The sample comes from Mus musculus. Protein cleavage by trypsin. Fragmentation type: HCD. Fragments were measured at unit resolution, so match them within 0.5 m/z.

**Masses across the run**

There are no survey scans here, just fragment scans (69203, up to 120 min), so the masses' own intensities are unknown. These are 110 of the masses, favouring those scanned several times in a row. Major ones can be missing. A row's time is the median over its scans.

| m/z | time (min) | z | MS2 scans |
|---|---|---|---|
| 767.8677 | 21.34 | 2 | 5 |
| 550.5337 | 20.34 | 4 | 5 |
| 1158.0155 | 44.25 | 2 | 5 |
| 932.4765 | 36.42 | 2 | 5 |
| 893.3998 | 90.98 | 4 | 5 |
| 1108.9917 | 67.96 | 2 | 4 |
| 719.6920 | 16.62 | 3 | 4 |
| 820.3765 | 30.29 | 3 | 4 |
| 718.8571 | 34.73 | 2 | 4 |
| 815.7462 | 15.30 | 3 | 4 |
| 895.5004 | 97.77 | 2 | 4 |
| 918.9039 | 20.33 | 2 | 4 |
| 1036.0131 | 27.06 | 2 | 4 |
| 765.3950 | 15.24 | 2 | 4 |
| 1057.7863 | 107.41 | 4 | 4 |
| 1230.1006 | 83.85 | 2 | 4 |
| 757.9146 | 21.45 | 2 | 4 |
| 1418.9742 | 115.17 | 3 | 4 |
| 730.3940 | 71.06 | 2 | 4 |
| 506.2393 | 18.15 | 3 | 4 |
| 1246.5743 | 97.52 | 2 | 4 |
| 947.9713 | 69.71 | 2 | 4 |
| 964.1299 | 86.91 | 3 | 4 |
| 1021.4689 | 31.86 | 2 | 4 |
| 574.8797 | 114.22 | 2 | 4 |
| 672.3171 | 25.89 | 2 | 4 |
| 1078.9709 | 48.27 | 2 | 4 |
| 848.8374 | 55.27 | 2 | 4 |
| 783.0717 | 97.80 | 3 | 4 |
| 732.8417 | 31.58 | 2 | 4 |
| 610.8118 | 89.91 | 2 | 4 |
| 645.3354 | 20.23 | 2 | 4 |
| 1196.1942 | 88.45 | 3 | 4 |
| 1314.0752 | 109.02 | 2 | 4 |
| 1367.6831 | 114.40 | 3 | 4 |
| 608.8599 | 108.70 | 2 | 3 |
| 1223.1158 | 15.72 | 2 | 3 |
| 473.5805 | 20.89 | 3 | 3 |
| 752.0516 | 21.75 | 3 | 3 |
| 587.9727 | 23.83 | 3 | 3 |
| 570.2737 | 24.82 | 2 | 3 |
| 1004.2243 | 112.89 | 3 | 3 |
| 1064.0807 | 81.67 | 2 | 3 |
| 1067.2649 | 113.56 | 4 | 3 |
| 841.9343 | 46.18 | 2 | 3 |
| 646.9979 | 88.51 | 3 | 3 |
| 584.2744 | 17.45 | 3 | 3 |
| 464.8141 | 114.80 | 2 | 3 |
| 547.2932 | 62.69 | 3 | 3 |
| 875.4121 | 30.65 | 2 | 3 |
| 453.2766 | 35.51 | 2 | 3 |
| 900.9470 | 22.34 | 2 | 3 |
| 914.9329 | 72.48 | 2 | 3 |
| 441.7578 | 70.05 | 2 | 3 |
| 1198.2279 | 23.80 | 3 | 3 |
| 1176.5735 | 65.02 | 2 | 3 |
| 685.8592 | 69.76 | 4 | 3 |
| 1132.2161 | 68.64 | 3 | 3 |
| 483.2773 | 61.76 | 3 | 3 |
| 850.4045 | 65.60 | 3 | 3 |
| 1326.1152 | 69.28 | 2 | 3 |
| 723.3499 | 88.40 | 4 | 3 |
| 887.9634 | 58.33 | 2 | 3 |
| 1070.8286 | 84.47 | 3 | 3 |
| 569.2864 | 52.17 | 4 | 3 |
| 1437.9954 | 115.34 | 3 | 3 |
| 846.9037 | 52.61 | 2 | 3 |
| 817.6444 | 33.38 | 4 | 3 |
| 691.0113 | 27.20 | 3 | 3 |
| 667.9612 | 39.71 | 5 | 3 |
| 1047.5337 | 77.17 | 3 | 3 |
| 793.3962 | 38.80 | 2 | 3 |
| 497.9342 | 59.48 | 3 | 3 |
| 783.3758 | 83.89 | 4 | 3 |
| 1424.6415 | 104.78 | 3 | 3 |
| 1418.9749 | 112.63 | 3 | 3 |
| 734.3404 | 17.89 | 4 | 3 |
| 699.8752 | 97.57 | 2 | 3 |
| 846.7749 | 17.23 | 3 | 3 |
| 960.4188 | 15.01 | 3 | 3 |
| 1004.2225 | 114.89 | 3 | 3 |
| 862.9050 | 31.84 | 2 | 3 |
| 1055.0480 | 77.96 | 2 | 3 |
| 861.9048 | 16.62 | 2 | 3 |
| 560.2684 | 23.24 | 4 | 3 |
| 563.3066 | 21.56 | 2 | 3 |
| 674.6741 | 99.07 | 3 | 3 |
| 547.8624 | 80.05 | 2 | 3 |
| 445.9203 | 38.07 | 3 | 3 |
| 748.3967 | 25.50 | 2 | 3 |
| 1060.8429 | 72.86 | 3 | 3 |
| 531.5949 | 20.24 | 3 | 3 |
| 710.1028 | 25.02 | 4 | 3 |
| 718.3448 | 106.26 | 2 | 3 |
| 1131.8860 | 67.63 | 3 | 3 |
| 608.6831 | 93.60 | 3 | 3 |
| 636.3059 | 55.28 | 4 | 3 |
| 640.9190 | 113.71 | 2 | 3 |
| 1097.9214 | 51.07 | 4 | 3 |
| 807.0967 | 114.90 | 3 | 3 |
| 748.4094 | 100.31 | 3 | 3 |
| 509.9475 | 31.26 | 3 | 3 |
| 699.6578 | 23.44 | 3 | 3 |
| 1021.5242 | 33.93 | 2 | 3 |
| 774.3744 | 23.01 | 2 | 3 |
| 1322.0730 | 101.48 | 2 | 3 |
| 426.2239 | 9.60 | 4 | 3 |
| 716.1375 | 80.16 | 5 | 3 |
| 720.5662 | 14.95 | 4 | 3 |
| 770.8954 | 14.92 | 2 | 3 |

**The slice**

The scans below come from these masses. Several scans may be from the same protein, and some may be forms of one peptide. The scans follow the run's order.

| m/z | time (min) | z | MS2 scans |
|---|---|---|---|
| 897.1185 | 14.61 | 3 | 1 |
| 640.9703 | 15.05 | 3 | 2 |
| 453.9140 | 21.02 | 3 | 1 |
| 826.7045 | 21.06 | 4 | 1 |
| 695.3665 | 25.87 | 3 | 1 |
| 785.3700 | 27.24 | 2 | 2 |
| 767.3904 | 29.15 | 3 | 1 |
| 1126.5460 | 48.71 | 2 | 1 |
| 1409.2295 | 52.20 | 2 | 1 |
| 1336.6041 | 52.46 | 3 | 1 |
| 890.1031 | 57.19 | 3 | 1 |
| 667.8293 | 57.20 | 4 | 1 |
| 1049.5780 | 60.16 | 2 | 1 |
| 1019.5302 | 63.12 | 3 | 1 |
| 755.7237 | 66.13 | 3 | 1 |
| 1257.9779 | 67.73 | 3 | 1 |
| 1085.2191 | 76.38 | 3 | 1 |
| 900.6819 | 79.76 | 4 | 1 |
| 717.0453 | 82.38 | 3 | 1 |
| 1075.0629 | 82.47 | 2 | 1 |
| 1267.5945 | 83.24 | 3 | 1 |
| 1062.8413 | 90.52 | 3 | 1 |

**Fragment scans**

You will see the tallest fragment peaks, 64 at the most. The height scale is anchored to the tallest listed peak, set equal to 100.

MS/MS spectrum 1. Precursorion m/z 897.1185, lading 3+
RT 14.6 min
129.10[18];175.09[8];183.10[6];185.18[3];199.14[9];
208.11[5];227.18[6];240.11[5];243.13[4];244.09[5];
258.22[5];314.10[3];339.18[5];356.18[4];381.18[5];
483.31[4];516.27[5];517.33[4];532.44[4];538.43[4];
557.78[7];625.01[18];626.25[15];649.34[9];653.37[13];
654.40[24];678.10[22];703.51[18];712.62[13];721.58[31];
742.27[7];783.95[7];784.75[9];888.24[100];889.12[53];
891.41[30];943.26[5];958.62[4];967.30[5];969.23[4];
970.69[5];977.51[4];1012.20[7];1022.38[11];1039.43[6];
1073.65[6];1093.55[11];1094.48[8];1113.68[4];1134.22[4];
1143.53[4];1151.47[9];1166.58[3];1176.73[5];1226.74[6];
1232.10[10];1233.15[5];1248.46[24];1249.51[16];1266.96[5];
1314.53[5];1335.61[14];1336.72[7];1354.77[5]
Match: LIEKERQESLKSPEEEDQQAFR
Estimated probability: 99%
Other contenders: none in contention
From: Nestin (Nes, Q6P5H2)
Explained peaks: y1 175.09, a2 199.14, b2 227.18, b3 356.18, y10++ 625.01, y5 649.34, b11++ 678.10, b12-H2O++ 712.62, b12++ 721.58, y15-H2O++ or y15-NH3++ 888.24, prec-H2O+++ 891.41, y8 1022.38, b9 1113.68, y9 1151.47, b10 1226.74, y20++ 1232.10, y10 1248.46, y10 M+1 1249.51, y11 1335.61, b11 1354.77

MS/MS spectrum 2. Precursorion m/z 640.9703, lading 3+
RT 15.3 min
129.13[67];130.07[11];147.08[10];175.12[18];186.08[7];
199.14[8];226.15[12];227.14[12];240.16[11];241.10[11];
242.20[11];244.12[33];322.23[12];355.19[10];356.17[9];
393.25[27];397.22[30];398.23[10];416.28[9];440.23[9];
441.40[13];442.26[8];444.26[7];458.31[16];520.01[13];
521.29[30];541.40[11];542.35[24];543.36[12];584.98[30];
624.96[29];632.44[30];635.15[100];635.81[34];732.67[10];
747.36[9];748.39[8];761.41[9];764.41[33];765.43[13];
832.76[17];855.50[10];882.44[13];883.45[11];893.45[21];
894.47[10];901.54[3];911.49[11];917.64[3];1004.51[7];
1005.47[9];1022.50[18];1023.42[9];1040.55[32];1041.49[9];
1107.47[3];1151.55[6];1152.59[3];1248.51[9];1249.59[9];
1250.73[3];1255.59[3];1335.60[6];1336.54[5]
Compared with scan 1, the neutral mass is about 768.44 Da lighter. The peaks in common include scan 1's y1, y8, y9, y10, y10++ and y11. Shifted by that mass: that scan's b10 to 458.31 (b4 here).
Match: QESLKSPEEEDQQAFR
Estimated probability: 99%
Other contenders: none in contention
From: Nestin (Nes, Q6P5H2)
Explained peaks: y1 175.12, b2-H2O 240.16, y2 322.23, y3 393.25, b4-H2O 440.23, b8-H2O++ 441.40, b4 458.31, y4 521.29, y10++ 624.96, y5-NH3 632.44, prec-H2O+++ 635.15, y12++ 732.67, y6-NH3 747.36, y6 764.41, y6 M+1 765.43, y14++ 832.76, b8-NH3 882.44, y7 893.45, y7 M+1 894.47, y8-H2O 1004.51, y8-NH3 1005.47, y8 1022.50, y8 M+1 1023.42, y9 1151.55, y9 M+1 1152.59, y10 1248.51, y10 M+1 1249.59, b11-NH3 1255.59, y11 1335.60, y11 M+1 1336.54

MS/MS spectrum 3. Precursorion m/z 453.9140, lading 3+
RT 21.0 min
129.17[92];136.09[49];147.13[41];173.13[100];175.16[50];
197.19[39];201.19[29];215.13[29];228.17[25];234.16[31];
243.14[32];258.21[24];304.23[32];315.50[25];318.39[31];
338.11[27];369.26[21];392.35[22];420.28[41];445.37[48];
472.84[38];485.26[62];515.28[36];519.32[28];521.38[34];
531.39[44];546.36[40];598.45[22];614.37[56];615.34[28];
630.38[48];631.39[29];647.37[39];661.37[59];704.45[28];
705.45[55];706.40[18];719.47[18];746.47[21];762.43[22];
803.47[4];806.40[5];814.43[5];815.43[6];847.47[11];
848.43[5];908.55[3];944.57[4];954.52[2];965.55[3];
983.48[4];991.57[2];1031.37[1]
Match: KEEQVVQVWSK
Estimated probability: 99%
Other contenders: none in contention
From: Protein PRRC2C (Prrc2c, Q3TLH4)
Explained peaks: y1-H2O 129.17, y1 147.13, y2 234.16, b2 258.21, b3-H2O 369.26, y3 420.28, b4 515.28, y4 519.32, b10-H2O++ 598.45, b5 614.37, b5 M+1 615.34, y5 647.37, y6 746.47

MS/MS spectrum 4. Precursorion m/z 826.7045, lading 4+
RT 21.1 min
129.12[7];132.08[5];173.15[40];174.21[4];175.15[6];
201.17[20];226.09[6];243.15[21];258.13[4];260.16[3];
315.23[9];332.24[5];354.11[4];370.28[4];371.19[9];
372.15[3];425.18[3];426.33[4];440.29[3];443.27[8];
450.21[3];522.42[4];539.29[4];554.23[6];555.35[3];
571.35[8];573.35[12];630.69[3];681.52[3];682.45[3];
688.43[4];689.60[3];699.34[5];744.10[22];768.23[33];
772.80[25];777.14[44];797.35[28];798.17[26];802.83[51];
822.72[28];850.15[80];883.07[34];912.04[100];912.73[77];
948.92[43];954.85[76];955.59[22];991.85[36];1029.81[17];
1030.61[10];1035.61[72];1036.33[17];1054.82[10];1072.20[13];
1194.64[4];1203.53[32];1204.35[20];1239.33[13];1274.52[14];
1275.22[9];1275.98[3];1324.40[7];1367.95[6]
Match: TVNQQSVAAPTVKEEKPPEKVINKDVGIER
Estimated probability: 90%
Other contenders: none in contention
From: Protein PRRC2C (Prrc2c, Q3TLH4)
Explained peaks: a2 173.15, y1 175.15, b2 201.17, b3 315.23, b4-H2O 425.18, b4-NH3 426.33, b4 443.27, y9++ 522.42, b5-NH3 554.23, b5 571.35, y5 573.35, y6 688.43, y14++ 797.35, y21+++ 802.83, y23+++ 850.15, y24+++ 883.07, y25+++ 912.04, y26+++ 954.85, y28+++ 1035.61, y18++ 1054.82, y21++ 1203.53, y23++ 1274.52

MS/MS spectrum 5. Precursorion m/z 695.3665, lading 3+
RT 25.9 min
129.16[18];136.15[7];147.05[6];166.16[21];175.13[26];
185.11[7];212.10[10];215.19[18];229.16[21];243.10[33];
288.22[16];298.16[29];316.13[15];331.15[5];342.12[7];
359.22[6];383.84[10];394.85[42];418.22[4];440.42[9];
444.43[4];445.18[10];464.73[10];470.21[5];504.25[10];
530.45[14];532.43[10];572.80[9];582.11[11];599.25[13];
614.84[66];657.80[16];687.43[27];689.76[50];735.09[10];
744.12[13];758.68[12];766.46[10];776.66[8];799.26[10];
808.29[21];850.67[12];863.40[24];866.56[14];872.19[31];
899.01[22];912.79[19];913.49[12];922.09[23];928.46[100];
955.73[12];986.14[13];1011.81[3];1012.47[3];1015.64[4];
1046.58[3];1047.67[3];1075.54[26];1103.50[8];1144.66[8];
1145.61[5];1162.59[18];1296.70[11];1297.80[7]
Match: LEVQQLQADRDSLQERR
Estimated probability: 99%
Other contenders: none in contention
From: Nestin (Nes, Q6P5H2)
Explained peaks: y2++ 166.16, y1 175.13, a2 215.19, b2 243.10, y2 331.15, b3 342.12, y6++ 394.85, b4 470.21, b9-H2O++ 504.25, y8++ 530.45, y15+++ 614.84, y16+++ 657.80, y11++ 687.43, prec-H2O+++ 689.76, y12-H2O++ 735.09, y12++ 744.12, y13++ 808.29, y14++ 872.19, b16++ 955.73, y16++ 986.14, b11 1296.70, b11 M+1 1297.80

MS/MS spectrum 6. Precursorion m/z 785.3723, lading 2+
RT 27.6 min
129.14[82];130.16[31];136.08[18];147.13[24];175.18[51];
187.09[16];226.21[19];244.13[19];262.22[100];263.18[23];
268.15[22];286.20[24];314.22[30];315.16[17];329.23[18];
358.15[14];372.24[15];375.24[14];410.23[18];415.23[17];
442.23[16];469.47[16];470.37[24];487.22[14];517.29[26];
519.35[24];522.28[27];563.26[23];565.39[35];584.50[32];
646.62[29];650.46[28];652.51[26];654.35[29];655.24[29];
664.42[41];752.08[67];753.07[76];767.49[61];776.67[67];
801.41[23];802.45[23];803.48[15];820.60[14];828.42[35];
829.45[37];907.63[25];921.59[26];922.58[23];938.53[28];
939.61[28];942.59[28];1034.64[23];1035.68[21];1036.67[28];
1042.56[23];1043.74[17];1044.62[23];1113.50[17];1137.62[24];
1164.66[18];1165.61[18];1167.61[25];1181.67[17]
Match: DSTETEEQKFLSR
Estimated probability: 90%
Other contenders: none in contention
From: Protein PRRC2C (Prrc2c, Q3TLH4)
Explained peaks: y1 175.18, y2 262.22, b3-H2O 286.20, y3 375.24, b4-H2O 415.23, y4 522.28, y5 650.46, prec-H2O++ 776.67, y7 907.63, y8 1036.67, y9 1137.62, a10 1167.61

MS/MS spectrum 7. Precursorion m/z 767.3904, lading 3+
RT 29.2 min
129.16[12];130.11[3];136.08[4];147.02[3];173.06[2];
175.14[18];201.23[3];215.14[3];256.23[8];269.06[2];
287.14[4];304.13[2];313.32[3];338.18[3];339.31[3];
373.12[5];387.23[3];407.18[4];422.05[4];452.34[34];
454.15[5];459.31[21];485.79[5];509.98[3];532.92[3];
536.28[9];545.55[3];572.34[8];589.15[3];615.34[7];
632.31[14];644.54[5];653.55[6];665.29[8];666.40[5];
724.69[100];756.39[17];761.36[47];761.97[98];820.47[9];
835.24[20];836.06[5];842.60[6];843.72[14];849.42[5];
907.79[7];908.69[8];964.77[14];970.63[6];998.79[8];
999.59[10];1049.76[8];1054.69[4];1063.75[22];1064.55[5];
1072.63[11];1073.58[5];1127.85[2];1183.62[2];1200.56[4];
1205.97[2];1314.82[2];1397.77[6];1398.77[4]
Match: ESRLEVQQLQADRDSLQER
Estimated probability: 99%
Other contenders: none in contention
From: Nestin (Nes, Q6P5H2)
Explained peaks: y1 175.14, y2-NH3 287.14, y2 304.13, b3 373.12, y7++ 452.34, b8++ 485.79, y8++ 509.98, y9-H2O++ 536.28, y5 632.31, y18+++ 724.69, prec-H2O+++ 761.36, b14++ 835.24, b7 842.60, y14++ 843.72, y16++ 964.77, b8 970.63, b17++ 998.79, b18++ 1063.75, y9-NH3 1072.63, y9-NH3 M+1 1073.58, y10-NH3 1200.56, b12 1397.77, b12 M+1 1398.77

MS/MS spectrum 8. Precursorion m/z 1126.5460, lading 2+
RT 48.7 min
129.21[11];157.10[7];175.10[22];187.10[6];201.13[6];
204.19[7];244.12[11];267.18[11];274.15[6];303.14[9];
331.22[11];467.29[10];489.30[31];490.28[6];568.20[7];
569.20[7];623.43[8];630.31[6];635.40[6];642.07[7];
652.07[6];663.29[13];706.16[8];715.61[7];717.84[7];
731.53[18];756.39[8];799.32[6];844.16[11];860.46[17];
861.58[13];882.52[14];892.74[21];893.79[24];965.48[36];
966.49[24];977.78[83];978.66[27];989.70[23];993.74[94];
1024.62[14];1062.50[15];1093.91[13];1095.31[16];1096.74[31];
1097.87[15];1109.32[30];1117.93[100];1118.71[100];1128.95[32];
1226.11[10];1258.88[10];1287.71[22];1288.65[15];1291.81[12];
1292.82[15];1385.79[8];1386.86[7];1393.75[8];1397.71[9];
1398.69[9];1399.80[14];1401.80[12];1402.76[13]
Match: HEAEVQRDNLAEELESVAGR
Estimated probability: 99%
Other contenders: none in contention
From: Nestin (Nes, Q6P5H2)
Explained peaks: y1-H2O 157.10, y1 175.10, b2 267.18, y3 303.14, b4 467.29, y5 489.30, y5 M+1 490.28, y12-H2O++ 635.40, y7 731.53, y15++ 844.16, y8 860.46, b15++ 882.52, y16++ 893.79, b8 965.48, b8 M+1 966.49, y9 989.70, y18++ 993.74, b9-NH3 1062.50, prec-H2O++ 1117.93, y12 1287.71, y12 M+1 1288.65, y13-NH3 1385.79, y13-NH3 M+1 1386.86, y13 1402.76

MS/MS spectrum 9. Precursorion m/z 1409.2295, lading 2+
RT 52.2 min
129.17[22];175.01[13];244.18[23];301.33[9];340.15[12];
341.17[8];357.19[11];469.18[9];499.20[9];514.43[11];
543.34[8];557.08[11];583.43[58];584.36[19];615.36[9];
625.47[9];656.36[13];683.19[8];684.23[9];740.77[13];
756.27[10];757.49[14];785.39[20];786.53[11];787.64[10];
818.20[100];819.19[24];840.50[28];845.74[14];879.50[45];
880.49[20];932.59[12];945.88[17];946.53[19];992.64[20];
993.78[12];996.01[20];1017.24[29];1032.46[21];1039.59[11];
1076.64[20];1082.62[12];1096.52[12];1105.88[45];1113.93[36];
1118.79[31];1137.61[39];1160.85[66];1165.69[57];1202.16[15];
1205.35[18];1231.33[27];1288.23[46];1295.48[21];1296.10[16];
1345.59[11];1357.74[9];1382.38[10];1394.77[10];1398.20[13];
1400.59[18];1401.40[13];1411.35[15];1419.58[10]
Match: IDQGLEEPGKEPKEAGALDSGIPELPK
Estimated probability: 90%
Other contenders: none in contention
From: Nestin (Nes, Q6P5H2)
Explained peaks: y1-H2O 129.17, y2 244.18, b3-NH3 or y3-NH3 340.15, b3 or y3 357.19, a5 499.20, y5 583.43, y5 M+1 584.36, b6 656.36, a7 757.49, b7 785.39, b7 M+1 786.53, y8 840.50, y20++ 1017.24, a10 1039.59, y24++ or b24++ 1231.33, y25++ 1295.48

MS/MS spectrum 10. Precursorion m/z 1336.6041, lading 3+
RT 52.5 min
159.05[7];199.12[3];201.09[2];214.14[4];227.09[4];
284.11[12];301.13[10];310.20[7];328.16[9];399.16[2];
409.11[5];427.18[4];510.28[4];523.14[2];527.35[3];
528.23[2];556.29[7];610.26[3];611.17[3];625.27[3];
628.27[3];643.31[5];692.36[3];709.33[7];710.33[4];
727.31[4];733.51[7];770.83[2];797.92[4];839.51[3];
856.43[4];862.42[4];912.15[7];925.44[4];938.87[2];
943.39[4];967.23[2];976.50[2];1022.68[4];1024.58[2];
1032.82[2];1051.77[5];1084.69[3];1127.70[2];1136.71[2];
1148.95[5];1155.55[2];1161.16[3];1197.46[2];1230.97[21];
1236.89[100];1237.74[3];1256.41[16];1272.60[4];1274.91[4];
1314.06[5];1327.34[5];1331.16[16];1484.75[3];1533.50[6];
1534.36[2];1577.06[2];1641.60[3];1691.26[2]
Match: WNPETVESPGGVEDSQQCLEVEEGPEREQHQESLR
Estimated probability: 99%
Other contenders: none in contention
From: Nestin (Nes, Q6P5H2)
Explained peaks: b2-NH3 284.11, b2 301.13, b4 527.35, b5-H2O 610.26, b5-NH3 611.17, b5 628.27, b6-H2O 709.33, b6 727.31, y12++ 733.51, y13++ 797.92, b7 856.43, y14++ 862.42, b8-H2O 925.44, b8 943.39, y16++ 976.50, y33-H2O+++ or y33-NH3+++ 1230.97, y33+++ 1236.89, y21++ 1256.41, y26++ 1484.75, y27++ 1533.50

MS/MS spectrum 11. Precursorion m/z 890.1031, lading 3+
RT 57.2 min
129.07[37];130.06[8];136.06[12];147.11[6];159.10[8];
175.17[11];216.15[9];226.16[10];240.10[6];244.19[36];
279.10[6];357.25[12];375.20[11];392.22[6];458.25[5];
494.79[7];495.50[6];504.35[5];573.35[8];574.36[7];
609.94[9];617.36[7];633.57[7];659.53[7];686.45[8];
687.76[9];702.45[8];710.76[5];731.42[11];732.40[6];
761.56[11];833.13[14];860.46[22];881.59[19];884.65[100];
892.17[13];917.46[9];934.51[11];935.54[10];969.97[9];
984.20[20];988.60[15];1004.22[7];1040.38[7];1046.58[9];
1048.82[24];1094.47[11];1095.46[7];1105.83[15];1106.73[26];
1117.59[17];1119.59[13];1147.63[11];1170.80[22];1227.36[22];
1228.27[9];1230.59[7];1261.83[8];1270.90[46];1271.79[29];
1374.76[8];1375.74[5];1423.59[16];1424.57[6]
Match: KSLEDESQETFGSLEKENLESLR
Estimated probability: 99%
Other contenders: none in contention
From: Nestin (Nes, Q6P5H2)
Explained peaks: y1 175.17, b2 216.15, y3-H2O 357.25, y3 375.20, b4 458.25, y8++ 494.79, y4 504.35, b5 573.35, y5 617.36, y11++ 659.53, y12++ 687.76, b6 702.45, b13-H2O++ 710.76, y6 731.42, y6 M+1 732.40, y13++ 761.56, y7 860.46, b8 917.46, y17++ 984.20, y8 988.60, b9 1046.58, y18++ 1048.82, y9 1117.59, b20++ or b10 1147.63, y20++ 1170.80, y21++ 1227.36, y10 1230.59, y22-H2O++ 1261.83, y22++ 1270.90, y12 1374.76, y12 M+1 1375.74

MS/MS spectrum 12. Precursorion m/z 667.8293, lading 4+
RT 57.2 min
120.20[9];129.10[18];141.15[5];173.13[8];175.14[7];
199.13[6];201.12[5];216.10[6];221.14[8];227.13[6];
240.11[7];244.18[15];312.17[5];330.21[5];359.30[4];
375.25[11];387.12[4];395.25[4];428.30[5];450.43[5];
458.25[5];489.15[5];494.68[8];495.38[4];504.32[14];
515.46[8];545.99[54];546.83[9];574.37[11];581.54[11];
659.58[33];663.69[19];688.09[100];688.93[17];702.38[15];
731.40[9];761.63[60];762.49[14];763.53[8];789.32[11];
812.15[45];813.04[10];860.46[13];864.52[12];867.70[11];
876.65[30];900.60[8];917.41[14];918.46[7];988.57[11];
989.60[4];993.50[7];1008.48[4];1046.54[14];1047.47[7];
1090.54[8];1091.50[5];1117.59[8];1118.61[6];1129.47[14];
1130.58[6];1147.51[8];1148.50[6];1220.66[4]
Same neutral mass as scan 11, in a different charge state and at about the same time. Shared peaks include scan 11's y4, y6, y7, y8, y9, y11++, y12++ and y13++.
Match: KSLEDESQETFGSLEKENLESLR
Estimated probability: 99%
Other contenders: none in contention
From: Nestin (Nes, Q6P5H2)
Explained peaks: F immonium 120.20, y1 175.14, b2-NH3 199.13, b2 216.10, b3-NH3 312.17, y3 375.25, b7++ 395.25, b4 458.25, y4 504.32, b10++ 574.37, y11++ 659.58, prec-H2O++++ 663.69, y12++ 688.09, b6 702.38, y6 731.40, y13++ 761.63, b7 789.32, y14++ 812.15, y7 860.46, y15-H2O++ 867.70, y15++ 876.65, b8 917.41, b8 M+1 918.46, y8 988.57, y8 M+1 989.60, b9 1046.54, b9 M+1 1047.47, y9 1117.59, y9 M+1 1118.61, b10-H2O 1129.47, b10 or b20++ 1147.51

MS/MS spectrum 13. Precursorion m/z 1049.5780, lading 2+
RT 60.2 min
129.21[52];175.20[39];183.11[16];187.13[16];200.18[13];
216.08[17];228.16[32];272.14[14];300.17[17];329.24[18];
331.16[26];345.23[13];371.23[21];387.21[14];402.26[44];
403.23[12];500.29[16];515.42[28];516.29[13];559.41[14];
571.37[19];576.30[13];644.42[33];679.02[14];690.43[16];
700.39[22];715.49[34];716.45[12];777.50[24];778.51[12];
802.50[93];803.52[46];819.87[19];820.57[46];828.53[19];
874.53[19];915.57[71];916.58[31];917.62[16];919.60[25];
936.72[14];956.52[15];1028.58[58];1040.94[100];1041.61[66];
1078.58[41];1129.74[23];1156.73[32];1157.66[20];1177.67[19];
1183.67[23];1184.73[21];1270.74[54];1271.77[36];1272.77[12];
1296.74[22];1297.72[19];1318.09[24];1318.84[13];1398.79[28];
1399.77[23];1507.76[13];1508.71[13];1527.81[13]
Match: VKTLEEQNQLLSAELGGLR
Estimated probability: 99%
Other contenders: none in contention
From: Nestin (Nes, Q6P5H2)
Explained peaks: y1 175.20, a2 200.18, b2 228.16, b3 329.24, y3 345.23, y4 402.26, y4 M+1 403.23, y5 515.42, y5 M+1 516.29, b5 571.37, y6 644.42, b6 700.39, y7 715.49, y7 M+1 716.45, y8 802.50, y8 M+1 803.52, b7 828.53, y9 915.57, y9 M+1 916.58, y10 1028.58, prec-H2O++ 1040.94, y11 1156.73, y11 M+1 1157.66, b10 1183.67, b10 M+1 1184.73, y12 1270.74, y12 M+1 1271.77, b11 1296.74, b11 M+1 1297.72, y13 1398.79, y13 M+1 1399.77, y14 1527.81

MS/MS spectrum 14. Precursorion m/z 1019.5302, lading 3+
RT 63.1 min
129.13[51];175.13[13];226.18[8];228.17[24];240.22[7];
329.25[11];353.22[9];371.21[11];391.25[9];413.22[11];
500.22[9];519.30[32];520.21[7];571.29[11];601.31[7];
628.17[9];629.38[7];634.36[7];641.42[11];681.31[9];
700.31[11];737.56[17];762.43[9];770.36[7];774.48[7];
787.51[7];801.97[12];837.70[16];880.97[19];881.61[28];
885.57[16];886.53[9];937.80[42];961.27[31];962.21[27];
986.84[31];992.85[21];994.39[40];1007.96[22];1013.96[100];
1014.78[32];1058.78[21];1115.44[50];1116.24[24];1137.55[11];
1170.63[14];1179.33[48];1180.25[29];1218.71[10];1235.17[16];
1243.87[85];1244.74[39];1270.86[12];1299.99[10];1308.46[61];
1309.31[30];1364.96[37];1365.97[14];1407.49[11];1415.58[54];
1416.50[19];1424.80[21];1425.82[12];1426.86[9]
Relative to scan 13, the neutral mass is about 958.43 Da heavier. Recurring here: that scan's b2, b3, b5, b6 and y1.
Match: VKTLEEQNQLLSAELGGLRAQSGDASWR
Estimated probability: 99%
Other contenders: none in contention
From: Nestin (Nes, Q6P5H2)
Explained peaks: y1 175.13, b2 228.17, b3 329.25, y4 519.30, y4 M+1 520.21, b5 571.29, y5 634.36, b6 700.31, y14++ 737.56, y15++ 801.97, y16++ 837.70, y17++ 880.97, y18++ 937.80, y27+++ 986.84, y19++ 994.39, prec-H2O+++ 1013.96, y21++ 1115.44, y22++ 1179.33, y23++ 1243.87, y24++ 1308.46, y25++ 1364.96, y26++ 1415.58

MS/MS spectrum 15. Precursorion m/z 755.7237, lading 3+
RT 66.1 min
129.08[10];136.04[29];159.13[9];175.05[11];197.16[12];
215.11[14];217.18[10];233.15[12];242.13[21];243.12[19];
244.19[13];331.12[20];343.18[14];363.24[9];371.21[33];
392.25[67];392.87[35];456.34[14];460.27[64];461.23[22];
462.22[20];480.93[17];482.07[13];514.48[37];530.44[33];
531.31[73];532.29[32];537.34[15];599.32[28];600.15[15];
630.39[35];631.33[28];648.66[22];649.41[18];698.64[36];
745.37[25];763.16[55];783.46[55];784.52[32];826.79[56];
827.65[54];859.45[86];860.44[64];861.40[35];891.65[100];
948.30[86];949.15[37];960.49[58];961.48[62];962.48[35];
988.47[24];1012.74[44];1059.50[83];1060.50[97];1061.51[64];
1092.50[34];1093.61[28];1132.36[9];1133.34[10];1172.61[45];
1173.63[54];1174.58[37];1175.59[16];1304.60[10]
Match: AGLELEQEVVGLEDPRHFAR
Estimated probability: 99%
Other contenders: none in contention
From: Nestin (Nes, Q6P5H2)
Explained peaks: b2 129.08, y1 175.05, y3++ 197.16, b3 242.13, a4 343.18, b4 371.21, y6++ 392.25, a5 456.34, y8++ 514.48, y4 530.44, y10++ 599.32, y11++ 648.66, y12++ 698.64, y13++ 763.16, y6 783.46, y6 M+1 784.52, y14++ 826.79, y15++ 891.65, y16++ 948.30, y17++ 1012.74

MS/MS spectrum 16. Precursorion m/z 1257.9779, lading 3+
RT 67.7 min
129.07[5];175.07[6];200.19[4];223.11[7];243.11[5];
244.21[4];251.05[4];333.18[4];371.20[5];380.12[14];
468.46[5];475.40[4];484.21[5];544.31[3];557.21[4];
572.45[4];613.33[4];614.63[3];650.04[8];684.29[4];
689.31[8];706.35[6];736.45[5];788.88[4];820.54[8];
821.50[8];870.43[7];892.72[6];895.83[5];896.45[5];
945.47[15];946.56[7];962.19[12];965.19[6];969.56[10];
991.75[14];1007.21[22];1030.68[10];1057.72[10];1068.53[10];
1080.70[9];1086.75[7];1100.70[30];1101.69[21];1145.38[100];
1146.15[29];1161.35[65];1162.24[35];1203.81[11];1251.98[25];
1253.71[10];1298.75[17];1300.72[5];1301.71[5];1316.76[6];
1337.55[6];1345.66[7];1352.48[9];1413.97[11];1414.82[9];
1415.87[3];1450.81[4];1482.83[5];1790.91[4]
Match: AGLELEQEVVGLEDPRHFAREEAIHPSLGEESVK via the M+1 peak
Estimated probability: 90%
Other contenders: none in contention
From: Nestin (Nes, Q6P5H2)
Explained peaks: y3 333.18, b4 371.20, b5 484.21, b6 613.33, b8 870.43, y9 945.47, y9 M+1 946.56, y26-H2O+++ or y26-NH3+++ 962.19, b9 969.56, b10 1068.53, y20++ 1145.38, prec-H2O+++ 1251.98, y24++ 1352.48, b25++ 1413.97, b14 1482.83

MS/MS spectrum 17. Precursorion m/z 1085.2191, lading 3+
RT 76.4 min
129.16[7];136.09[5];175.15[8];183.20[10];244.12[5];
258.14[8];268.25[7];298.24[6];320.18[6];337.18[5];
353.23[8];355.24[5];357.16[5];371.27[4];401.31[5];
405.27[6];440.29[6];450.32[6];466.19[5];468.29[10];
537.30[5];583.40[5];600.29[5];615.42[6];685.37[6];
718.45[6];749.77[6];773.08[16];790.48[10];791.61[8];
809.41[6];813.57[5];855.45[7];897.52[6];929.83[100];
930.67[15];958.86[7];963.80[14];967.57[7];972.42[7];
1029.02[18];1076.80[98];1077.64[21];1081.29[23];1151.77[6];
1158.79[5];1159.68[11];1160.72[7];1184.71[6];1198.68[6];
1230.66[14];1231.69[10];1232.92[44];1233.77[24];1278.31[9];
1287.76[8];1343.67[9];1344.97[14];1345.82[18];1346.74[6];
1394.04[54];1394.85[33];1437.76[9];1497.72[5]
Match: LGPISPPQPPSVSAWNKPLTSFGSATSSEGTR
Estimated probability: 85%
Other contenders: something else (prob. 15%)
From: Protein PRRC2C (Prrc2c, Q3TLH4)
Explained peaks: y1 175.15, y2-H2O 258.14, b3 268.25, a4 353.23, a5 440.29, b5-H2O 450.32, b5 468.29, b8 790.48, y16++ 813.57, y27+++ 929.83, y18++ 963.80, b10-NH3 967.57, y30+++ 1029.02, b22++ 1151.77, y24++ 1232.92, y26++ or b27-NH3++ 1344.97, y27++ 1394.04, y15 1497.72

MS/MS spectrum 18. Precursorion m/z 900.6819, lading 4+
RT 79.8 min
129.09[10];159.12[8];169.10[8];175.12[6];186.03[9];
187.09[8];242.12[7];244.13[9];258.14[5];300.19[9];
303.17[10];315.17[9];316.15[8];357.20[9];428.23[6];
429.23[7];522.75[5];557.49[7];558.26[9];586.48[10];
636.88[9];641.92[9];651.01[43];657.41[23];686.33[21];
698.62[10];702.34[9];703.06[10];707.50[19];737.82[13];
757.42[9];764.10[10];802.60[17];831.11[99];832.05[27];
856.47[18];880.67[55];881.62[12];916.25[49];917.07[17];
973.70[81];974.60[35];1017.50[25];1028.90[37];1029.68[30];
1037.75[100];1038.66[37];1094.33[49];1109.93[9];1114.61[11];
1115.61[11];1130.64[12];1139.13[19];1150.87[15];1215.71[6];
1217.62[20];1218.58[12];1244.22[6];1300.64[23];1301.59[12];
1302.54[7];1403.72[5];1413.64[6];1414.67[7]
Match: GQGGEEKAVEEGELLQDAVGEAWSLGSSEPKEQR
Estimated probability: 99%
Other contenders: none in contention
From: Nestin (Nes, Q6P5H2)
Explained peaks: W immonium 159.12, b2-NH3 169.10, y1 175.12, b2 186.03, b4 300.19, y2 303.17, b5 429.23, b6 558.26, b12++ 586.48, b13++ 651.01, y5 657.41, b7 686.33, y12++ 702.34, b14++ 707.50, y13++ 737.82, b8 757.42, b15++ 764.10, y14++ 802.60, y15++ 831.11, b9 856.47, y16++ 880.67, y17++ 916.25, y18++ 973.70, y9 1017.50, y19++ 1037.75, y20++ 1094.33, b11 1114.61, y10 1130.64, y32+++ 1139.13, y21++ 1150.87, y11 1217.62, y11 M+1 1218.58, b13 1300.64, b13 M+1 1301.59, y12 1403.72, b14 1413.64, b14 M+1 1414.67

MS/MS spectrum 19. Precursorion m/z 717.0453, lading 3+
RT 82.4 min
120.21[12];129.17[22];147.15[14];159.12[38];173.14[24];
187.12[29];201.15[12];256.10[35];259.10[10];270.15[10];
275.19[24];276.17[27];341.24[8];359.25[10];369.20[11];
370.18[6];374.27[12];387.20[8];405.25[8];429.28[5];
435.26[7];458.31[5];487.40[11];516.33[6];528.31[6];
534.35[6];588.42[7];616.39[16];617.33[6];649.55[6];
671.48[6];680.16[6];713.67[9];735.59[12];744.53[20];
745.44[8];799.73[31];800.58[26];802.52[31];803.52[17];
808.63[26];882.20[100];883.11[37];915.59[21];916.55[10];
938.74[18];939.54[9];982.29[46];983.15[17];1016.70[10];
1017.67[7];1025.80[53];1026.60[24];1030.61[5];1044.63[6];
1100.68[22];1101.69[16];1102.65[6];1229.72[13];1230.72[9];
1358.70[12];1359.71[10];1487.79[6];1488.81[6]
Match: VSSIFQEEEGQIWELVKK
Estimated probability: 99%
Other contenders: none in contention
From: Nestin (Nes, Q6P5H2)
Explained peaks: F immonium 120.21, y1-H2O 129.17, y1 147.15, W immonium 159.12, b2 187.12, b3-H2O 256.10, y2 275.19, a4 359.25, b4-H2O 369.20, y3 374.27, b4 387.20, y7++ 458.31, y4 487.40, b5 534.35, y14+++ 588.42, y5 616.39, y5 M+1 617.33, y11++ 680.16, y12-H2O++ 735.59, y12++ 744.53, y6 802.52, y6 M+1 803.52, y13++ 808.63, y14++ 882.20, y7 915.59, y7 M+1 916.55, y15++ 938.74, y16++ 982.29, y17-H2O++ 1016.70, y17++ 1025.80, y9 1100.68, y9 M+1 1101.69, y10 1229.72, y10 M+1 1230.72, y11 1358.70, y11 M+1 1359.71, y12 1487.79, y12 M+1 1488.81

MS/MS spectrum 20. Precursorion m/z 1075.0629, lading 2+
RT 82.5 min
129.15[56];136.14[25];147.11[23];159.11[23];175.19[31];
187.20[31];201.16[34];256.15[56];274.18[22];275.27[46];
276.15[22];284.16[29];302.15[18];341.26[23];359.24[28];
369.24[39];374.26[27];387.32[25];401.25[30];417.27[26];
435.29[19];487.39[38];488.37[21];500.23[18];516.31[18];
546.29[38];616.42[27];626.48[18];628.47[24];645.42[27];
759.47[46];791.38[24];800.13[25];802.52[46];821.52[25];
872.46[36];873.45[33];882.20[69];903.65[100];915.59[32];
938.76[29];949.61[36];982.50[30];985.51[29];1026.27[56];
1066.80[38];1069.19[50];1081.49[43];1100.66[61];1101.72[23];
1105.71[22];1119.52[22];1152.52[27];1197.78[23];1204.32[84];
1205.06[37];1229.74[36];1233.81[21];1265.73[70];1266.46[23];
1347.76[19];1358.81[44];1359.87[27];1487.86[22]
Same neutral mass as scan 19, in a different charge state and at about the same time. Recurring here: scan 19's y7, y9, y10, y11, y12, y14++, y15++ and y16++.
Match: VSSIFQEEEGQIWELVKK
Estimated probability: 99%
Other contenders: none in contention
From: Nestin (Nes, Q6P5H2)
Explained peaks: y1-H2O 129.15, y1 147.11, b2 187.20, b3-H2O 256.15, b3 274.18, y2 275.27, a4 359.24, b4-H2O 369.24, y3 374.26, b4 387.32, y4 487.39, b5-H2O 516.31, y5 616.42, b6-NH3 645.42, b7 791.38, y6 802.52, y14++ 882.20, y7 915.59, y15++ 938.76, y16++ 982.50, y9 1100.66, y9 M+1 1101.72, y10 1229.74, b12 1347.76, y11 1358.81, y11 M+1 1359.87, y12 1487.86

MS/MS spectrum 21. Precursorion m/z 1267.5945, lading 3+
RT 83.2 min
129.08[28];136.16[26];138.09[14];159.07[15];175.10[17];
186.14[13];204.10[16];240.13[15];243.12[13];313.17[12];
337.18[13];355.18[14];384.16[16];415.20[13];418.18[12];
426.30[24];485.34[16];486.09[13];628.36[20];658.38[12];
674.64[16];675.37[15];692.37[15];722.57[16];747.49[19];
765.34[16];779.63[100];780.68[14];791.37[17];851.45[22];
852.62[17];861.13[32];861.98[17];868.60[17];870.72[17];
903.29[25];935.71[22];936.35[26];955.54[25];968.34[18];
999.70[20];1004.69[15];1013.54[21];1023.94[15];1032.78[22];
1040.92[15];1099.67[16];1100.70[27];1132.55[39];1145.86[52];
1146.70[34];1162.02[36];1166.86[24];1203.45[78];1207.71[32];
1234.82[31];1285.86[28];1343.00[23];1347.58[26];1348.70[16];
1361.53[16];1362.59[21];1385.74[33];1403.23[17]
Match: SSEEQNLESLITFKEESQYPLGGPEAEDQM[+15.9949]LER via the M+1 peak
Estimated probability: 65%
Other contenders: something else (prob. 35%)
From: Nestin (Nes, Q6P5H2), if the peptide is right
Explained peaks: Y immonium 136.16, y1 or b2 175.10, b4-H2O 415.20, b6 or y5-NH3 675.37, y5 692.37, y14++ 779.63, y15++ 861.13, b15++ 868.60, y7 936.35, b18++ 1040.92, y20++ 1162.02, y21++ 1234.82, y22++ 1285.86, y12 1347.58, y12 M+1 1348.70

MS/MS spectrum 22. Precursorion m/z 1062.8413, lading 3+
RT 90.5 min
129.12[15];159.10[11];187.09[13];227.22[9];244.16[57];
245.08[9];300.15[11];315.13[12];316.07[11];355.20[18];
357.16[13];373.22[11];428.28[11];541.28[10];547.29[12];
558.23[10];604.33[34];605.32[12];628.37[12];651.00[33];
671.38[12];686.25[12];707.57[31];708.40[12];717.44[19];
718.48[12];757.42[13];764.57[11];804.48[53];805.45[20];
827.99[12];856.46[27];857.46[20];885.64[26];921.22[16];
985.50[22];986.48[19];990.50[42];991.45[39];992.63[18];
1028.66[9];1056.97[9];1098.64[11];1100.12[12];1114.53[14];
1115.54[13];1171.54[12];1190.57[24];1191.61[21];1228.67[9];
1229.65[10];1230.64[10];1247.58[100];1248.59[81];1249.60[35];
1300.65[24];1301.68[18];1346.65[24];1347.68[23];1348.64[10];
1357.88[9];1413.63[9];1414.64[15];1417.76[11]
Compared with scan 18, this peptide measures about 413.20 Da lighter. The peaks in common include that scan's b7, b8, b9, b11, b13, b13++, b14 and b14++. Shifted by that mass: that scan's y5 to 244.16 (y2 here), y9 to 604.33 (y6 here), y10 to 717.44 (y7 here), y11 to 804.48 (y8 here), y12 to 990.50 (y9 here).
Match: GQGGEEKAVEEGELLQDAVGEAWSLGSSEPK
Estimated probability: 99%
Other contenders: none in contention
From: Nestin (Nes, Q6P5H2)
Explained peaks: y1-H2O 129.12, W immonium 159.10, y3++ 187.09, y2-NH3 227.22, y2 244.16, b4 300.15, y3-H2O 355.20, y3 373.22, b6-NH3 541.28, y5 547.29, b6 558.23, y6 604.33, y6 M+1 605.32, b13++ 651.00, b7 686.25, b14++ 707.57, y7 717.44, b8 757.42, y8 804.48, y8 M+1 805.45, b16++ 827.99, b9 856.46, b17++ 885.64, b18++ 921.22, b10 985.50, y9 990.50, prec-H2O+++ 1056.97, b11 1114.53, b12 1171.54, y11 1190.57, y11 M+1 1191.61, y12-H2O 1229.65, y12 1247.58, y12 M+1 1248.59, b13 1300.65, b13 M+1 1301.68, y13 1346.65, y13 M+1 1347.68, b14 1413.63, y14 1417.76

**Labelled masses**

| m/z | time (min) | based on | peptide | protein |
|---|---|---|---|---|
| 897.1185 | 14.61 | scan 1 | LIEKERQESLKSPEEEDQQAFR | Nes |
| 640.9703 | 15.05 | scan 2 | QESLKSPEEEDQQAFR | Nes |
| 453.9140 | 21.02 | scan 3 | KEEQVVQVWSK | Prrc2c |
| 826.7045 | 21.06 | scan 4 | TVNQQSVAAPTVKEEKPPEKVINKDVGIER | Prrc2c |
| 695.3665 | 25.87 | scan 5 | LEVQQLQADRDSLQERR | Nes |
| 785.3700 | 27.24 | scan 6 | DSTETEEQKFLSR | Prrc2c |
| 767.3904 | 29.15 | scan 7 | ESRLEVQQLQADRDSLQER | Nes |
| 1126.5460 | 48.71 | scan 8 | HEAEVQRDNLAEELESVAGR | Nes |
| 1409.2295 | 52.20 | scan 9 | IDQGLEEPGKEPKEAGALDSGIPELPK | Nes |
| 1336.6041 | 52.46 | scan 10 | WNPETVESPGGVEDSQQCLEVEEGPEREQHQESLR | Nes |
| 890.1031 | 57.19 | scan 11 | KSLEDESQETFGSLEKENLESLR | Nes |
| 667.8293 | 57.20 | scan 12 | KSLEDESQETFGSLEKENLESLR | Nes |
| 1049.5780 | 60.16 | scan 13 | VKTLEEQNQLLSAELGGLR | Nes |
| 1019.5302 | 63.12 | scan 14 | VKTLEEQNQLLSAELGGLRAQSGDASWR | Nes |
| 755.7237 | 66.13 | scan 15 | AGLELEQEVVGLEDPRHFAR | Nes |
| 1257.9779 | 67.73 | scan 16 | AGLELEQEVVGLEDPRHFAREEAIHPSLGEESVK via the M+1 peak | Nes |
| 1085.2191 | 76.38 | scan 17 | LGPISPPQPPSVSAWNKPLTSFGSATSSEGTR | Prrc2c |
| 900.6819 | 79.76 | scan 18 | GQGGEEKAVEEGELLQDAVGEAWSLGSSEPKEQR | Nes |
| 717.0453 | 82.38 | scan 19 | VSSIFQEEEGQIWELVKK | Nes |
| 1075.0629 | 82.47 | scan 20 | VSSIFQEEEGQIWELVKK | Nes |
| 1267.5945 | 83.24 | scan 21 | SSEEQNLESLITFKEESQYPLGGPEAEDQM[+15.9949]LER via the M+1 peak (uncertain) | Nes, if the peptide is right |
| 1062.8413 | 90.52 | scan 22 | GQGGEEKAVEEGELLQDAVGEAWSLGSSEPK | Nes |

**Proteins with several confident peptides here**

- Scans 1, 2, 5, 7, 8, 9, 10, 11, 12, 13, 14, 15, 16, 18, 19, 20 and 22: 15 peptides of Nestin (Nes, Q6P5H2). These scans cover residues 26-53, 75-94, 221-240, 483-500, 720-741, 1009-1031, 1181-1215, 1264-1297, 1354-1387 and 1390-1416 of its 1864 residues. Scan 21 may belong here too.
- Scans 3, 4, 6 and 17: 4 peptides of Protein PRRC2C (Prrc2c, Q3TLH4). These scans cover residues 840-852, 1094-1123, 1674-1684 and 1961-1992 of its 2846 residues.